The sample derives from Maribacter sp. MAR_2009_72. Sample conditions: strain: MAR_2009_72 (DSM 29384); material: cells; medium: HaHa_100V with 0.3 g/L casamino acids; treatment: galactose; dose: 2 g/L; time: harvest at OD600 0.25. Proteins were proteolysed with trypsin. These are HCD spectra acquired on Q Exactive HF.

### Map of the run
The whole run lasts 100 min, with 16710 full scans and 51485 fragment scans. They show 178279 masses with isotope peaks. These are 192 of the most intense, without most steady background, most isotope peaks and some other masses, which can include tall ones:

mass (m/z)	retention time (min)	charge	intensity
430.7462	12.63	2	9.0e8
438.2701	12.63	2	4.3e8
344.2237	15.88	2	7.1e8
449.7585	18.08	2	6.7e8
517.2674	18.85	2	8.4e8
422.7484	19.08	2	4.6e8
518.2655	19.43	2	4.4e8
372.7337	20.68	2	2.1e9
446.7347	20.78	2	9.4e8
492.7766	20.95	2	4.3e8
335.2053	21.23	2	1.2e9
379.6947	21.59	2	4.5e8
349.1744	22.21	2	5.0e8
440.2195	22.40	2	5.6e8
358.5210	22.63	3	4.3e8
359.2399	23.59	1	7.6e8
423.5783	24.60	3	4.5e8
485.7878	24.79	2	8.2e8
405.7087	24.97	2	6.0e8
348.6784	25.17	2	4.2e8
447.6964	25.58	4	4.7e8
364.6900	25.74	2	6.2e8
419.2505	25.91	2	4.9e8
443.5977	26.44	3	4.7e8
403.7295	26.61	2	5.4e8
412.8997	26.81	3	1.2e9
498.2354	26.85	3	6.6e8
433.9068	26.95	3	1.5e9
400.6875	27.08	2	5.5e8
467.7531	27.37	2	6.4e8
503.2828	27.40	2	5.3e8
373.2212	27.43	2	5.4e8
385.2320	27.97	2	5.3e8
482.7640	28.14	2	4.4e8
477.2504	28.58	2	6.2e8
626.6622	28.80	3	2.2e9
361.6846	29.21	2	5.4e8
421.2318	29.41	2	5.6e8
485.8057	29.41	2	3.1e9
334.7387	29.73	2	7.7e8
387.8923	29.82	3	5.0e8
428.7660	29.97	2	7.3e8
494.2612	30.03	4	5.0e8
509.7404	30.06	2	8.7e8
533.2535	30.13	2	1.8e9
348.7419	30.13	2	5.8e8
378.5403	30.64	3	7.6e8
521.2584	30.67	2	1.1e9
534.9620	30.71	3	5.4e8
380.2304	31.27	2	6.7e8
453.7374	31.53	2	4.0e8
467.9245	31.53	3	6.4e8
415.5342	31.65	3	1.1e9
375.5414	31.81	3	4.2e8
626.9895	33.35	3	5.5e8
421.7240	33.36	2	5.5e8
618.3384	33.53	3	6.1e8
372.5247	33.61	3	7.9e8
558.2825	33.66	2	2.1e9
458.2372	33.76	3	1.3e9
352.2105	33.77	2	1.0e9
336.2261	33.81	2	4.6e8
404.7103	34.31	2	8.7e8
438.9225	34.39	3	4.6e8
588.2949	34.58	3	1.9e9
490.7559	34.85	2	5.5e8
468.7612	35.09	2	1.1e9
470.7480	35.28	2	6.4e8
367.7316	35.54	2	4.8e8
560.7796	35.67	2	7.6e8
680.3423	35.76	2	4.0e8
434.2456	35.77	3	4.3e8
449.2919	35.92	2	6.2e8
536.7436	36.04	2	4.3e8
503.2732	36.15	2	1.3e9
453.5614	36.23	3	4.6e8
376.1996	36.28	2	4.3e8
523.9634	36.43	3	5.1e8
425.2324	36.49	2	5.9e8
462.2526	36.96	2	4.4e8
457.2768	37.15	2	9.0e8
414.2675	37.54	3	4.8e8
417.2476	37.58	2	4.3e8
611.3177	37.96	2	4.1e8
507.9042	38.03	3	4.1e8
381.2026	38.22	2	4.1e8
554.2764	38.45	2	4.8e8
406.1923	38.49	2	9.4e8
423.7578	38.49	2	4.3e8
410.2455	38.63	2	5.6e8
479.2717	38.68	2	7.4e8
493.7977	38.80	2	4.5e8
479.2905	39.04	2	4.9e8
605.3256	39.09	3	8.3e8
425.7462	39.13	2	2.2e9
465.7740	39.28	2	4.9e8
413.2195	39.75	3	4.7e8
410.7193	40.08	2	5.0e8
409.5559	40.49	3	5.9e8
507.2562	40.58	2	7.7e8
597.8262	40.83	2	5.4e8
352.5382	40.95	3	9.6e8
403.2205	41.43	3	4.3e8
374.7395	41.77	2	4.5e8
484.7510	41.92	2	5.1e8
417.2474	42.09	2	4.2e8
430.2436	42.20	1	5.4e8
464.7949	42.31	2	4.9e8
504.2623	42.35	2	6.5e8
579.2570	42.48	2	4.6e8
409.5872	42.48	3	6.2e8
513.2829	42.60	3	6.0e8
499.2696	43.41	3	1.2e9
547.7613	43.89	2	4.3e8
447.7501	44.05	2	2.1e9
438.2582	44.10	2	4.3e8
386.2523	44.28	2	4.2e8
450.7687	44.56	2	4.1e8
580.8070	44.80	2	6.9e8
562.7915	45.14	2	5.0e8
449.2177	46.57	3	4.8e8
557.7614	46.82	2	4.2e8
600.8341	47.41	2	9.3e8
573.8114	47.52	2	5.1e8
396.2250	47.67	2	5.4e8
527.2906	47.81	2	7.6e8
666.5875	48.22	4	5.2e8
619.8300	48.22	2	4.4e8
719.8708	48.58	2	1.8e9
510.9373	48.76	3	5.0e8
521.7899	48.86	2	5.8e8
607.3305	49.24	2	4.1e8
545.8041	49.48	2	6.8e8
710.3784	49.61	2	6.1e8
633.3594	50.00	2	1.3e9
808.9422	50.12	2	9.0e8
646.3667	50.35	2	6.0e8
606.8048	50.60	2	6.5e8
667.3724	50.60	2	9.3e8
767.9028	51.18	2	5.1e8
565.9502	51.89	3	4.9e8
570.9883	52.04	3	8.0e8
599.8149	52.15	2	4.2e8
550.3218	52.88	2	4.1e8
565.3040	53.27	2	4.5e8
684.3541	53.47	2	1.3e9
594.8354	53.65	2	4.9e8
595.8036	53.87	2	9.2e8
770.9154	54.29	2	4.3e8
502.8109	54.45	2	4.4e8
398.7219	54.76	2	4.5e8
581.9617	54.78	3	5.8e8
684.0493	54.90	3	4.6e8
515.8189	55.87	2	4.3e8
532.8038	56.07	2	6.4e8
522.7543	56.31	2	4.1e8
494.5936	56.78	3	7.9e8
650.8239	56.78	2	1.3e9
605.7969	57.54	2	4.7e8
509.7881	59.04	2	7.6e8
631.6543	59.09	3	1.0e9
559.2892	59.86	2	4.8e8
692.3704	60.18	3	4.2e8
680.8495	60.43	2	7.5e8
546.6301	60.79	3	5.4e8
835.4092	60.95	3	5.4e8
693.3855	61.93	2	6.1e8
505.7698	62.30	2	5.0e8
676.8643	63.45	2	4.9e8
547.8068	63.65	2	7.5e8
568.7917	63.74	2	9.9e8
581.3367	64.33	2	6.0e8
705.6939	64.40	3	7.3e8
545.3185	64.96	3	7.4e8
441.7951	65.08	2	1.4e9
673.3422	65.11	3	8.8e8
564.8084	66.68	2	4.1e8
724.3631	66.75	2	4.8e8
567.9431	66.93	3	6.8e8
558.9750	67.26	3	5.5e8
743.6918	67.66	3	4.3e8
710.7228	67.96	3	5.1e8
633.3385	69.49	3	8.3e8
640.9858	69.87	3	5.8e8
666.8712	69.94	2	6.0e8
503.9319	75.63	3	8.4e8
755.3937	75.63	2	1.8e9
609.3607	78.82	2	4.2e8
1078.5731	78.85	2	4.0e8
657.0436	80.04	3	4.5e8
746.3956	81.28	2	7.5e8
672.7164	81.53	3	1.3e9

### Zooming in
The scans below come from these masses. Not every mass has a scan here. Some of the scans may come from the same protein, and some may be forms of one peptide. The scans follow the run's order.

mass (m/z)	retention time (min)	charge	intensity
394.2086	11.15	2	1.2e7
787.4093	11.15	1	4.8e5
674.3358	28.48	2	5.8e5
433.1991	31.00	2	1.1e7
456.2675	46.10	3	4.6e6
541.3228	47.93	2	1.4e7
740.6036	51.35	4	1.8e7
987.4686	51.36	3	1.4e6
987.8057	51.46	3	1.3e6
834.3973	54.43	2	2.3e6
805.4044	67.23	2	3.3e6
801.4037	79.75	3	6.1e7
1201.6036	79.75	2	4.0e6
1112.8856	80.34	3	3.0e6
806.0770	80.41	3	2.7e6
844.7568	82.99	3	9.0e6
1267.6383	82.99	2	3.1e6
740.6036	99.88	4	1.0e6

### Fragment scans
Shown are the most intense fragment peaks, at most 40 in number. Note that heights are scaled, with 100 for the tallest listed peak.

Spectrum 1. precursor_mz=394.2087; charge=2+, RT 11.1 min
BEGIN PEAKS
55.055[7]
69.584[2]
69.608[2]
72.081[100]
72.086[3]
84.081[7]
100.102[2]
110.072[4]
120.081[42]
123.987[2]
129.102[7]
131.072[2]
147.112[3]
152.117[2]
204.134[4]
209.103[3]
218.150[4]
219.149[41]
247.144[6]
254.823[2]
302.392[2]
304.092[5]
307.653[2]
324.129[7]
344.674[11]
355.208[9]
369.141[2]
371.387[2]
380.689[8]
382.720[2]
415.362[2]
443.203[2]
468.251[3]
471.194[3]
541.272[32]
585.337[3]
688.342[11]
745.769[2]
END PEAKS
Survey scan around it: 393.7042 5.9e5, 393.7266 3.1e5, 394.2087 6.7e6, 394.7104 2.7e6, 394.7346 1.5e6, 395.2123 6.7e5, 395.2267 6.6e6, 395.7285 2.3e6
Annotated peaks: 147.11 [y1], 218.15 [y2], 355.21 [y3], 541.27 [y5], 688.34 [y6], 344.67 [y6^2+], 247.14 [b2], 129.10 [y1-18], 219.15 [a2], 209.10 [internal HA], 324.13 [internal GEH], 72.08 [Imm-V], 84.08 [Imm-K-17], 110.07 [Imm-H], 120.08 [Imm-F]
Putative peptide: VFGEHAK
Confidence: fairly high
Could also be: none in contention
From: 3-oxoacyl-[acyl-carrier-protein] synthase 2 (SAMN05192540_0984, A0A1H4KMM5, Maribacter dokdonensis)

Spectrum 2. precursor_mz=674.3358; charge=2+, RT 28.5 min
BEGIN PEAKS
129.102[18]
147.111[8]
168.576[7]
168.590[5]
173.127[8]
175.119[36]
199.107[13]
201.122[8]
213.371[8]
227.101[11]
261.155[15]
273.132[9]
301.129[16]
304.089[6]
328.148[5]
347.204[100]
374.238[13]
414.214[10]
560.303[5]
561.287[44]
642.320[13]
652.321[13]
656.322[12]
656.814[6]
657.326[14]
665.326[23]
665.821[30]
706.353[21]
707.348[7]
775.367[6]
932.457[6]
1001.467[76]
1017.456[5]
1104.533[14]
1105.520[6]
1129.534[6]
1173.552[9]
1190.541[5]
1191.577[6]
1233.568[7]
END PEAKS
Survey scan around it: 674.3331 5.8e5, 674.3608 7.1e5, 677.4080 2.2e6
Annotated peaks: 175.12 [y1], 347.20 [y3], 706.35 [y6], 561.29 [y10^2+], 227.10 [b2], 328.15 [b3], 642.32 [b6], 1001.47 [b9], 1173.55 [b11], 932.46 [y8-17], 1104.53 [y10-17], 199.11 [a2], 665.33 [precursor-18^2+], 665.82 [precursor-17^2+]
Putative peptide: PETASRPFDATR
Confidence: medium
Could also be: none in contention
From: 3-oxoacyl-[acyl-carrier-protein] synthase 2 (SAMN05192540_0984, A0A1H4KMM5, Maribacter dokdonensis), if the peptide is right

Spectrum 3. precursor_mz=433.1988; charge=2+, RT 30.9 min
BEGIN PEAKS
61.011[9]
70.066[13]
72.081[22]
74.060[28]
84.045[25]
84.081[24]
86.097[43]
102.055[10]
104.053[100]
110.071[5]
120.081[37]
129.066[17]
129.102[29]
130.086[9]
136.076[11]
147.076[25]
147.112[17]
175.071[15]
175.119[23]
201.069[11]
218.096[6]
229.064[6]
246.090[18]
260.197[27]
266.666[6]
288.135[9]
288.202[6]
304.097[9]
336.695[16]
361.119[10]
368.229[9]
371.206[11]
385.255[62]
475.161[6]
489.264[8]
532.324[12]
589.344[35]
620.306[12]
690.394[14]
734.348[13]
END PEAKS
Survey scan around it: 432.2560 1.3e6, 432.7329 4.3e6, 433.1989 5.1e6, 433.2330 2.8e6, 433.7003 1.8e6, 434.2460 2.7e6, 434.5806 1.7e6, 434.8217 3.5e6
Annotated peaks: 147.11 [y1], 260.20 [y2], 489.26 [y4], 620.31 [y5], 734.35 [y6], 246.09 [b2], 129.10 [y1-18], 130.09 [y1-17], 229.06 [b2-17], 218.10 [a2], 361.12 [internal MND], 475.16 [internal NMND], 84.08 [Imm-K-17], 86.10 [Imm-L/I], 104.05 [Imm-M]
Putative peptide: MNMNDLK
Confidence: high
Could also be: none in contention
From: RNA polymerase Rpb6 (SAMN05192540_3343, A0A1H4T2U6, Maribacter dokdonensis)
Another precursor seems to contribute: SSTGFPIR (2+), giving 175.07 [b2], 175.12 [y1], 288.20 [y2], 385.26 [y3], 532.32 [y4], 589.34 [y5], 690.39 [y6]

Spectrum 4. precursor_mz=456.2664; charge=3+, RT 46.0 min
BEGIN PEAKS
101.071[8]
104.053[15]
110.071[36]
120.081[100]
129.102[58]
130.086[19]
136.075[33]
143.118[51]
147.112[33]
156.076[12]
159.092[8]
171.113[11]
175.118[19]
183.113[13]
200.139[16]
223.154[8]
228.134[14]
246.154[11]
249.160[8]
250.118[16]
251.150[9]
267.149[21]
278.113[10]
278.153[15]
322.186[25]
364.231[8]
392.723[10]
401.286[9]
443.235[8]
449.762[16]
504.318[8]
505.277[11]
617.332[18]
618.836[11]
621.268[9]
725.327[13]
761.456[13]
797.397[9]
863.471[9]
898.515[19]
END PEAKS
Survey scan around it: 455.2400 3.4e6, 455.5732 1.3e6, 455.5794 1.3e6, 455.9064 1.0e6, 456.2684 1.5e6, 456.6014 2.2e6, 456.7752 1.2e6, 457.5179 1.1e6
Annotated peaks: 147.11 [y1], 278.15 [y2], 504.32 [y4], 761.46 [y7], 898.52 [y8], 449.76 [y8^2+], 228.13 [b2], 863.47 [b8], 129.10 [y1-18], 130.09 [y1-17], 505.28 [y9-17^2+], 618.84 [y11-17^2+], 200.14 [a2], 101.07 [Imm-Q], 104.05 [Imm-M], 110.07 [Imm-H]
Putative peptide: INLQHGSLLLMK
Confidence: high
Could also be: none in contention

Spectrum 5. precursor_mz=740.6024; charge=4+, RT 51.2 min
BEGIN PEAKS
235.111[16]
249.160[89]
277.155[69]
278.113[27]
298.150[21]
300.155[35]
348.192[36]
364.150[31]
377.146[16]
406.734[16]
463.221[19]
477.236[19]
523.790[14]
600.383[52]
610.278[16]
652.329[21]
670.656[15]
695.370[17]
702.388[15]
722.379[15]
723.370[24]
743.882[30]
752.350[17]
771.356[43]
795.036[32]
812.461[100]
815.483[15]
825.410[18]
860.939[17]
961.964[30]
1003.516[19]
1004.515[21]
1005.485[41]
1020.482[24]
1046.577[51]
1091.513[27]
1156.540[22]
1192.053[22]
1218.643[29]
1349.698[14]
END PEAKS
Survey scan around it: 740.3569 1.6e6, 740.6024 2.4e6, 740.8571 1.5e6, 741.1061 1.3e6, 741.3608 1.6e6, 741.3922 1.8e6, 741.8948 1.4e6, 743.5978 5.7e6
Annotated peaks: 600.38 [y6], 812.46 [y8], 406.73 [y8^2+], 1046.58 [y10], 523.79 [y10^2+], 1349.70 [y13], 743.88 [y14^2+], 825.41 [y15^2+], 860.94 [y16^2+], 961.96 [y18^2+], 1005.49 [y19^2+], 670.66 [y19^3+], 752.35 [y22^3+], 1156.54 [y23^2+], 771.36 [y23^3+], 1192.05 [y24^2+], 795.04 [y24^3+], 277.16 [b2], 348.19 [b3], 477.24 [b4], 249.16 [a2], 300.16 [internal AEV], 364.15 [internal YAE], 463.22 [internal YAEV]
Putative peptide: IYAEVAGGGMSSDAYHMTAPHPDGIGVVR with an M+1 precursor
Confidence: high
Could also be: none in contention
From: 3-oxoacyl-[acyl-carrier-protein] synthase 2 (SAMN05192540_0984, A0A1H4KMM5, Maribacter dokdonensis)

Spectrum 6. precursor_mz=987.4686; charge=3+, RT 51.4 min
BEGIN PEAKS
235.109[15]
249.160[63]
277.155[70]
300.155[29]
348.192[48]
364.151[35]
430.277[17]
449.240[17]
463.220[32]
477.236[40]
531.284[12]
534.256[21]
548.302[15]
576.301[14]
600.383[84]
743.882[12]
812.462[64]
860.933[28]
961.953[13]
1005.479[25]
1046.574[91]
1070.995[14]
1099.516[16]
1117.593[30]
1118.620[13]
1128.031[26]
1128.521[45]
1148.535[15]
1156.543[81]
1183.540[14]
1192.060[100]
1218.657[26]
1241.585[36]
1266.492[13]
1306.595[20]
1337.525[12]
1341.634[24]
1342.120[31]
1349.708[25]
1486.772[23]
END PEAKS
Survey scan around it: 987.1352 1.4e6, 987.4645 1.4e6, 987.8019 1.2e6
Annotated peaks: 430.28 [y4], 600.38 [y6], 812.46 [y8], 1046.57 [y10], 1117.59 [y11], 1218.66 [y12], 1349.71 [y13], 1486.77 [y14], 743.88 [y14^2+], 860.93 [y16^2+], 961.95 [y18^2+], 1005.48 [y19^2+], 1071.00 [y20^2+], 1099.52 [y21^2+], 1128.03 [y22^2+], 1156.54 [y23^2+], 1192.06 [y24^2+], 1241.59 [y25^2+], 1341.63 [y27^2+], 277.16 [b2], 348.19 [b3], 477.24 [b4], 576.30 [b5], 1183.54 [y24-17^2+], 249.16 [a2], 449.24 [a4], 235.11 [internal YA], 300.16 [internal AEV], 364.15 [internal YAE], 463.22 [internal YAEV]
Putative peptide: IYAEVAGGGMSSDAYHMTAPHPDGIGVVR with an M+2 precursor
Confidence: high
Could also be: none in contention
From: 3-oxoacyl-[acyl-carrier-protein] synthase 2 (SAMN05192540_0984, A0A1H4KMM5, Maribacter dokdonensis)

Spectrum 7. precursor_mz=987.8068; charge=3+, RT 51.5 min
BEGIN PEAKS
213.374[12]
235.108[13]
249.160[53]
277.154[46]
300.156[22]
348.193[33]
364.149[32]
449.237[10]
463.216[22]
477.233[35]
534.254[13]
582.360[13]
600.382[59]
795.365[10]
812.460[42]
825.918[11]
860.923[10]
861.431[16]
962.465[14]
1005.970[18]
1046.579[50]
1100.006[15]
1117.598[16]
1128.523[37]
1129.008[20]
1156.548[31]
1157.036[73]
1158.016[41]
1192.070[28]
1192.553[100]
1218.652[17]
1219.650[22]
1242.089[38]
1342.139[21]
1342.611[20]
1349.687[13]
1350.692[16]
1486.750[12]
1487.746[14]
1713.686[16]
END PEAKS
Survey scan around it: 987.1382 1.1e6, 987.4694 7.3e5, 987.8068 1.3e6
Annotated peaks: 600.38 [y6], 812.46 [y8], 1046.58 [y10], 1117.60 [y11], 1218.65 [y12], 1349.69 [y13], 1486.75 [y14], 860.92 [y16^2+], 1156.55 [y23^2+], 1192.07 [y24^2+], 277.15 [b2], 348.19 [b3], 477.23 [b4], 249.16 [a2], 449.24 [a4], 235.11 [internal YA], 300.16 [internal AEV], 364.15 [internal YAE], 463.22 [internal YAEV], 861.43 [y16^2+ iso1], 1219.65 [y12 iso1], 1350.69 [y13 iso1], 1487.75 [y14 iso1]
Putative peptide: IYAEVAGGGMSSDAYHMTAPHPDGIGVVR with an M+3 precursor
Confidence: fairly high
Could also be: none in contention
From: 3-oxoacyl-[acyl-carrier-protein] synthase 2 (SAMN05192540_0984, A0A1H4KMM5, Maribacter dokdonensis)

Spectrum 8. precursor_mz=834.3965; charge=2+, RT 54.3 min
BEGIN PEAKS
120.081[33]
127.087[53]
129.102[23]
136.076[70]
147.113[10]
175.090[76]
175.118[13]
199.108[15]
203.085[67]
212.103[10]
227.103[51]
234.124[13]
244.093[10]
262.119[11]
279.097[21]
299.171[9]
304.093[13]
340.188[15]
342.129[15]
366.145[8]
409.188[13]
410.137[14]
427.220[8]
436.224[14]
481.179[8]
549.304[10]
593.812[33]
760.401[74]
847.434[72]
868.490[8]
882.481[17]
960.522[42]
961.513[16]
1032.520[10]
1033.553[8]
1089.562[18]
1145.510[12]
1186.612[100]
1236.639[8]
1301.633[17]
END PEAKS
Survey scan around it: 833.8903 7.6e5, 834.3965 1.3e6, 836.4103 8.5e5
Annotated peaks: 147.11 [y1], 436.22 [y4], 549.30 [y5], 760.40 [y7], 847.43 [y8], 960.52 [y9], 1089.56 [y10], 1186.61 [y11], 593.81 [y11^2+], 1301.63 [y12], 203.09 [b2], 366.15 [b3], 481.18 [b4], 129.10 [y1-18], 175.09 [a2], 199.11 [internal PE-28], 212.10 [internal PN], 227.10 [internal PE], 279.10 [internal YD], 340.19 [internal PEI], 342.13 [internal DPE], 410.14 [internal MYD], 427.22 [internal PEIS], 136.08 [Imm-Y]
Putative peptide: AMYDPEISPNLGMTK with an M+1 precursor
Confidence: high
Could also be: none in contention

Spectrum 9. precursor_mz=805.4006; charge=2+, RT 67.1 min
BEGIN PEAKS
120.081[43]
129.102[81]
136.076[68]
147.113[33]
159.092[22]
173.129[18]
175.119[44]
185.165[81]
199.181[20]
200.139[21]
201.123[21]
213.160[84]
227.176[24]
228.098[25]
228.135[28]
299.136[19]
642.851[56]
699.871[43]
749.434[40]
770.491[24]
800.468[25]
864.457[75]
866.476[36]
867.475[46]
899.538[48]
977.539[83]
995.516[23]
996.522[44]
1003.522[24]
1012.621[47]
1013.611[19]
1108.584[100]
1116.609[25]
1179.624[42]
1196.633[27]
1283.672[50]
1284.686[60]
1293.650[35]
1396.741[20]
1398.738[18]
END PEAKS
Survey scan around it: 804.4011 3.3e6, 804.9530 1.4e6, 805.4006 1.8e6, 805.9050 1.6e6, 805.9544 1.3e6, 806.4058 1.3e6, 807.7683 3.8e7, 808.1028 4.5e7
Annotated peaks: 175.12 [y1], 749.43 [y6], 864.46 [y7], 977.54 [y8], 1108.58 [y9], 1179.62 [y10], 1293.65 [y11], 228.10 [b3-18], 299.14 [b4-18], 136.08 [Imm-Y]
Putative peptide: ASSANAMIDALNYIR
Confidence: high
Could also be: none in contention
From: 3-oxoacyl-[acyl-carrier-protein] synthase 2 (SAMN05192540_0984, A0A1H4KMM5, Maribacter dokdonensis)

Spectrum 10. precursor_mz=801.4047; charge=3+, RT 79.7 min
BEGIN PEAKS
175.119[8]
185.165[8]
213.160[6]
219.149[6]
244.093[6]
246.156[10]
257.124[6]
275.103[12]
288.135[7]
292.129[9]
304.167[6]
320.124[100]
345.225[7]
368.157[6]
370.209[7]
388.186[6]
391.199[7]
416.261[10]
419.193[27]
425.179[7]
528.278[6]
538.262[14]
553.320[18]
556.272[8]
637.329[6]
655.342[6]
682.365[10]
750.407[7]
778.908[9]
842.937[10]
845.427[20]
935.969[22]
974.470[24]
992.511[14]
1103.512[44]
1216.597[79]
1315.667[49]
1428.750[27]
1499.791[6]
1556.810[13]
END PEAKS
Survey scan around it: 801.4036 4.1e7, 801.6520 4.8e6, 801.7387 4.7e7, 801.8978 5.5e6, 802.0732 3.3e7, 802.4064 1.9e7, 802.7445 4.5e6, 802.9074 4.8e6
Annotated peaks: 175.12 [y1], 246.16 [y2], 345.23 [y3], 416.26 [y4], 553.32 [y5], 682.37 [y6], 845.43 [y7], 1103.51 [y9], 1216.60 [y10], 1315.67 [y11], 1499.79 [y13], 1556.81 [y14], 778.91 [y14^2+], 842.94 [y16^2+], 935.97 [y18^2+], 992.51 [y19^2+], 320.12 [b3], 419.19 [b4], 1428.75 [b15], 292.13 [a3], 391.20 [a4], 185.17 [internal VL-28], 213.16 [internal VL], 244.09 [internal GEG], 257.12 [internal GAGA], 304.17 [internal GFV]
Putative peptide: DGFVLGEGAGALVLEEYEHAVAR
Confidence: high
Could also be: none in contention
From: 3-oxoacyl-[acyl-carrier-protein] synthase 2 (SAMN05192540_0984, A0A1H4KMM5, Maribacter dokdonensis)

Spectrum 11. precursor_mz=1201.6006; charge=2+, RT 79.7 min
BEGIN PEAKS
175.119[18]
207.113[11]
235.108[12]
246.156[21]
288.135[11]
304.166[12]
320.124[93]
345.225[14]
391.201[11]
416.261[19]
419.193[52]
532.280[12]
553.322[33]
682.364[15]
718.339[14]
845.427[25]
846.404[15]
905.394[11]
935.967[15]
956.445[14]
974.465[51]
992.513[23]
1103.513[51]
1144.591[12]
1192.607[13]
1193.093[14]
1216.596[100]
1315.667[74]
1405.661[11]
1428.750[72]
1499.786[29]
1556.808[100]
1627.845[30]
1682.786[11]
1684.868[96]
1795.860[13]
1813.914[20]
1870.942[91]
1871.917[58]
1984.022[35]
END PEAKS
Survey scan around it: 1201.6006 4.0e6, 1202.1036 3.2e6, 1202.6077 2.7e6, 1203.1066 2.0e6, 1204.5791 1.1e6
The same neutral mass as scan 10, at another charge and at about the same time. Recurring here: that scan's y7, y9, y10, y11, y13, y14, y18^2+ and y19^2+.
Annotated peaks: 175.12 [y1], 246.16 [y2], 345.23 [y3], 416.26 [y4], 553.32 [y5], 682.36 [y6], 845.43 [y7], 1103.51 [y9], 1216.60 [y10], 1315.67 [y11], 1499.79 [y13], 1556.81 [y14], 1627.85 [y15], 1684.87 [y16], 1813.91 [y17], 1870.94 [y18], 935.97 [y18^2+], 1984.02 [y19], 992.51 [y19^2+], 320.12 [b3], 419.19 [b4], 532.28 [b5], 718.34 [b7], 846.40 [b9], 974.47 [b11], 1428.75 [b15], 956.45 [b11-18], 391.20 [a4], 1192.61 [precursor-18^2+], 1193.09 [precursor-17^2+], 304.17 [internal GFV]
Putative peptide: DGFVLGEGAGALVLEEYEHAVAR
Confidence: high
Could also be: none in contention
From: 3-oxoacyl-[acyl-carrier-protein] synthase 2 (SAMN05192540_0984, A0A1H4KMM5, Maribacter dokdonensis)

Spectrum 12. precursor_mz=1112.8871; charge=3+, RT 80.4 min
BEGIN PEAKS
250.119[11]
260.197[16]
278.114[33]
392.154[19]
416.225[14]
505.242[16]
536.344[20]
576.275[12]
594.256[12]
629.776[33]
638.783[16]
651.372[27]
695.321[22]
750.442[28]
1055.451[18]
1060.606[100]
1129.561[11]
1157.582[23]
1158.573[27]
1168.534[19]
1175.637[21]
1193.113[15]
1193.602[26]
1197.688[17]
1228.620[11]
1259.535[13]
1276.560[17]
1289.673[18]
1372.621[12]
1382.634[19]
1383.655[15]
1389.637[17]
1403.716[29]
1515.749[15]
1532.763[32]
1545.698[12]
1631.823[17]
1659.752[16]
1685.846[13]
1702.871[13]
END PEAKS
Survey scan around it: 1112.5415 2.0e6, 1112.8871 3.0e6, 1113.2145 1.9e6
Annotated peaks: 260.20 [y2], 536.34 [y4], 651.37 [y5], 750.44 [y6], 1060.61 [y9], 1175.64 [y10], 1289.67 [y11], 1403.72 [y12], 1532.76 [y13], 1631.82 [y14], 1702.87 [y15], 278.11 [b2], 392.15 [b3], 505.24 [b4], 576.28 [b5], 1276.56 [b12], 1389.64 [b13], 1515.75 [y13-17], 1685.85 [y15-17], 1259.54 [b12-17], 1372.62 [b13-17], 250.12 [a2]
Putative peptide: NYNLANNDGQTALMLAVENNN[Deamidated]PNVVDYLLK with an M+1 precursor
Confidence: fairly high
Could also be: NYNLANNDGQTALMLAVENN[Deamidated]NPNVVDYLLK with an M+1 precursor (very low)

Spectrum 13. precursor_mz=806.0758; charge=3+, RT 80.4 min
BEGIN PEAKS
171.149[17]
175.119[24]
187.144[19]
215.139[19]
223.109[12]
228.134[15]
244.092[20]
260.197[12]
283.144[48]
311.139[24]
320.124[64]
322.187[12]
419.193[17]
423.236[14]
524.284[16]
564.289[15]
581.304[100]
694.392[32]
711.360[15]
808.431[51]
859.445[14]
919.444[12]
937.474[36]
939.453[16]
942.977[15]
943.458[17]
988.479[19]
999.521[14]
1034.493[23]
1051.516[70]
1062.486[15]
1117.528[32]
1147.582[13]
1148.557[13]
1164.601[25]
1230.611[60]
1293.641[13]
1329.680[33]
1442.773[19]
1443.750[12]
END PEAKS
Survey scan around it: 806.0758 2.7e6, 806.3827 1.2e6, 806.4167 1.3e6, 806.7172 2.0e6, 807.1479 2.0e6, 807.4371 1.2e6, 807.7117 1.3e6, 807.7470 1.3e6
Annotated peaks: 175.12 [y1], 859.45 [y7], 988.48 [y8], 1117.53 [y9], 1230.61 [y10], 1329.68 [y11], 1442.77 [y12], 942.98 [y18^2+], 999.52 [y19^2+], 320.12 [b3], 419.19 [b4], 244.09 [internal GEG]
Putative peptide: DGFVLGEGAGALVLEEYE[Methyl]HAVAR
Confidence: very low
Could also be: none in contention
From: 3-oxoacyl-[acyl-carrier-protein] synthase 2 (SAMN05192540_0984, A0A1H4KMM5, Maribacter dokdonensis), if the peptide is right

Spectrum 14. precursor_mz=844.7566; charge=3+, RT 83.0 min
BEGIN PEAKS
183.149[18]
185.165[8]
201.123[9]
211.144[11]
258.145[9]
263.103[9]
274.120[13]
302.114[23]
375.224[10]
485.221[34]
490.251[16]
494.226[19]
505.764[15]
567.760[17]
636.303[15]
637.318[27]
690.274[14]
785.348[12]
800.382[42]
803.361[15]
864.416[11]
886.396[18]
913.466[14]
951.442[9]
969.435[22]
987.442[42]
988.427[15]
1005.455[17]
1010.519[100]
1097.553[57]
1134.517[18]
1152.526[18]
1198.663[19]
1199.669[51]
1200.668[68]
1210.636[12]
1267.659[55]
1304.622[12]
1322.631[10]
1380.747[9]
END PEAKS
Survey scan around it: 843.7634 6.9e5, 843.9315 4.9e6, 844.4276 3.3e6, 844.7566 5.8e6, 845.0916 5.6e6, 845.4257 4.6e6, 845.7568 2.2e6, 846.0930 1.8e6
Annotated peaks: no assignments
Putative peptide: unknown

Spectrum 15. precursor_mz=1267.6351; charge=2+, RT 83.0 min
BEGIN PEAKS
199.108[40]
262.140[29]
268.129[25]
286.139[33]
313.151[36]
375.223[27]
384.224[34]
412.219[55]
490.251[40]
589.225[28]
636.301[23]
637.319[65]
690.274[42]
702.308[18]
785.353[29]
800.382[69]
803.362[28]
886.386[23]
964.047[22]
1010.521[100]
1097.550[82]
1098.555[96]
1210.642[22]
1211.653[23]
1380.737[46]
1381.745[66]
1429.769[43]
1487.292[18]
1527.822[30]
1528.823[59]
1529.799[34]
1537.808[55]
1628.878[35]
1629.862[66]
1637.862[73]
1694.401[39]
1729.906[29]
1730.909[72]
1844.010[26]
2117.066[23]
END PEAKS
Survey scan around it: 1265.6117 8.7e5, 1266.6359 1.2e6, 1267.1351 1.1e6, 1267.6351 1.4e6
Annotated peaks: 262.14 [y2], 375.22 [y3], 490.25 [y4], 637.32 [y5], 800.38 [y6], 1010.52 [y8], 1097.55 [y9], 1210.64 [y10], 1380.74 [y12], 1527.82 [y13], 1729.91 [y15], 199.11 [b2], 286.14 [b3], 268.13 [b3-18], 636.30 [internal PIYFD], 1098.56 [y9 iso1], 1211.65 [y10 iso1], 1381.75 [y12 iso1]
Putative peptide: TPSM[Oxidation]GSDLTTFLGLSPIYFDLDK
Confidence: fairly high
Could also be: none in contention

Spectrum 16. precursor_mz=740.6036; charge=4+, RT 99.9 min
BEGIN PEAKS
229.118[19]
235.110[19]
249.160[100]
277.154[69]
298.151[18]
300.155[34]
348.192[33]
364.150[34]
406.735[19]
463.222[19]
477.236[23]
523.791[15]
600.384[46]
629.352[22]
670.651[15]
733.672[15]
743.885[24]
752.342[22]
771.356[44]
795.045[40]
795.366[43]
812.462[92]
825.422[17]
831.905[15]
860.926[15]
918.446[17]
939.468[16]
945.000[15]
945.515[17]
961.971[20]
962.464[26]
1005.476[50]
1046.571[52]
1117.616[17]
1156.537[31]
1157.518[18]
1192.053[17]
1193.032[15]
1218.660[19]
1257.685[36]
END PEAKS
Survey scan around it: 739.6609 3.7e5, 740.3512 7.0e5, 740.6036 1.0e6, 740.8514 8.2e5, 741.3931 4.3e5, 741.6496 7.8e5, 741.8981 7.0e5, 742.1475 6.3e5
Annotated peaks: 600.38 [y6], 812.46 [y8], 406.74 [y8^2+], 1046.57 [y10], 523.79 [y10^2+], 1117.62 [y11], 1218.66 [y12], 743.89 [y14^2+], 825.42 [y15^2+], 860.93 [y16^2+], 918.45 [y17^2+], 961.97 [y18^2+], 1005.48 [y19^2+], 670.65 [y19^3+], 752.34 [y22^3+], 1156.54 [y23^2+], 771.36 [y23^3+], 1192.05 [y24^2+], 795.05 [y24^3+], 277.15 [b2], 348.19 [b3], 477.24 [b4], 249.16 [a2], 229.12 [internal EV], 235.11 [internal YA], 300.16 [internal AEV], 364.15 [internal YAE], 463.22 [internal YAEV], 962.46 [y18^2+ iso1]
Putative peptide: IYAEVAGGGMSSDAYHMTAPHPDGIGVVR with an M+1 precursor
Confidence: high
Could also be: none in contention
From: 3-oxoacyl-[acyl-carrier-protein] synthase 2 (SAMN05192540_0984, A0A1H4KMM5, Maribacter dokdonensis)

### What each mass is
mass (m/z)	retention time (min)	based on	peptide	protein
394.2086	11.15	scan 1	VFGEHAK	3-oxoacyl-[acyl-carrier-protein] synthase 2 (A0A1H4KMM5)
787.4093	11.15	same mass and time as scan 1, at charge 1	VFGEHAK	3-oxoacyl-[acyl-carrier-protein] synthase 2 (A0A1H4KMM5)
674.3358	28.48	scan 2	PETASRPFDATR (uncertain)	3-oxoacyl-[acyl-carrier-protein] synthase 2 (A0A1H4KMM5), if the peptide is right
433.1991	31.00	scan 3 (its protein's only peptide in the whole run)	MNMNDLK	RNA polymerase Rpb6 (A0A1H4T2U6) (rests on one peptide)
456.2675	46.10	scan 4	INLQHGSLLLMK	-
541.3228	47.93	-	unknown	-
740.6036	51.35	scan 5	IYAEVAGGGMSSDAYHMTAPHPDGIGVVR with an M+1 precursor	3-oxoacyl-[acyl-carrier-protein] synthase 2 (A0A1H4KMM5)
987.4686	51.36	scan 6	IYAEVAGGGMSSDAYHMTAPHPDGIGVVR with an M+2 precursor	3-oxoacyl-[acyl-carrier-protein] synthase 2 (A0A1H4KMM5)
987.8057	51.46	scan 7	IYAEVAGGGMSSDAYHMTAPHPDGIGVVR with an M+3 precursor	3-oxoacyl-[acyl-carrier-protein] synthase 2 (A0A1H4KMM5)
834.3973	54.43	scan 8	AMYDPEISPNLGMTK with an M+1 precursor	-
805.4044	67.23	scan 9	ASSANAMIDALNYIR	3-oxoacyl-[acyl-carrier-protein] synthase 2 (A0A1H4KMM5)
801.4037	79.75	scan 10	DGFVLGEGAGALVLEEYEHAVAR	3-oxoacyl-[acyl-carrier-protein] synthase 2 (A0A1H4KMM5)
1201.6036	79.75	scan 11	DGFVLGEGAGALVLEEYEHAVAR	3-oxoacyl-[acyl-carrier-protein] synthase 2 (A0A1H4KMM5)
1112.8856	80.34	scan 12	NYNLANNDGQTALMLAVENNN[Deamidated]PNVVDYLLK with an M+1 precursor	-
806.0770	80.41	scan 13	DGFVLGEGAGALVLEEYE[Methyl]HAVAR (only a guess)	3-oxoacyl-[acyl-carrier-protein] synthase 2 (A0A1H4KMM5), if the peptide is right
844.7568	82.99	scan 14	unknown	-
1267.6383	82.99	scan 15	TPSM[Oxidation]GSDLTTFLGLSPIYFDLDK	-
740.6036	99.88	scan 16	IYAEVAGGGMSSDAYHMTAPHPDGIGVVR with an M+1 precursor	3-oxoacyl-[acyl-carrier-protein] synthase 2 (A0A1H4KMM5)

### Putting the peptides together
- Scans 1, 5, 6, 7, 9, 10, 11 and 16: 4 peptides of 3-oxoacyl-[acyl-carrier-protein] synthase 2 (SAMN05192540_0984, A0A1H4KMM5, Maribacter dokdonensis). These scans cover residues 166-180, 229-251, 255-283 and 323-329 of its 416 residues. Scans 2 and 13 may belong here too.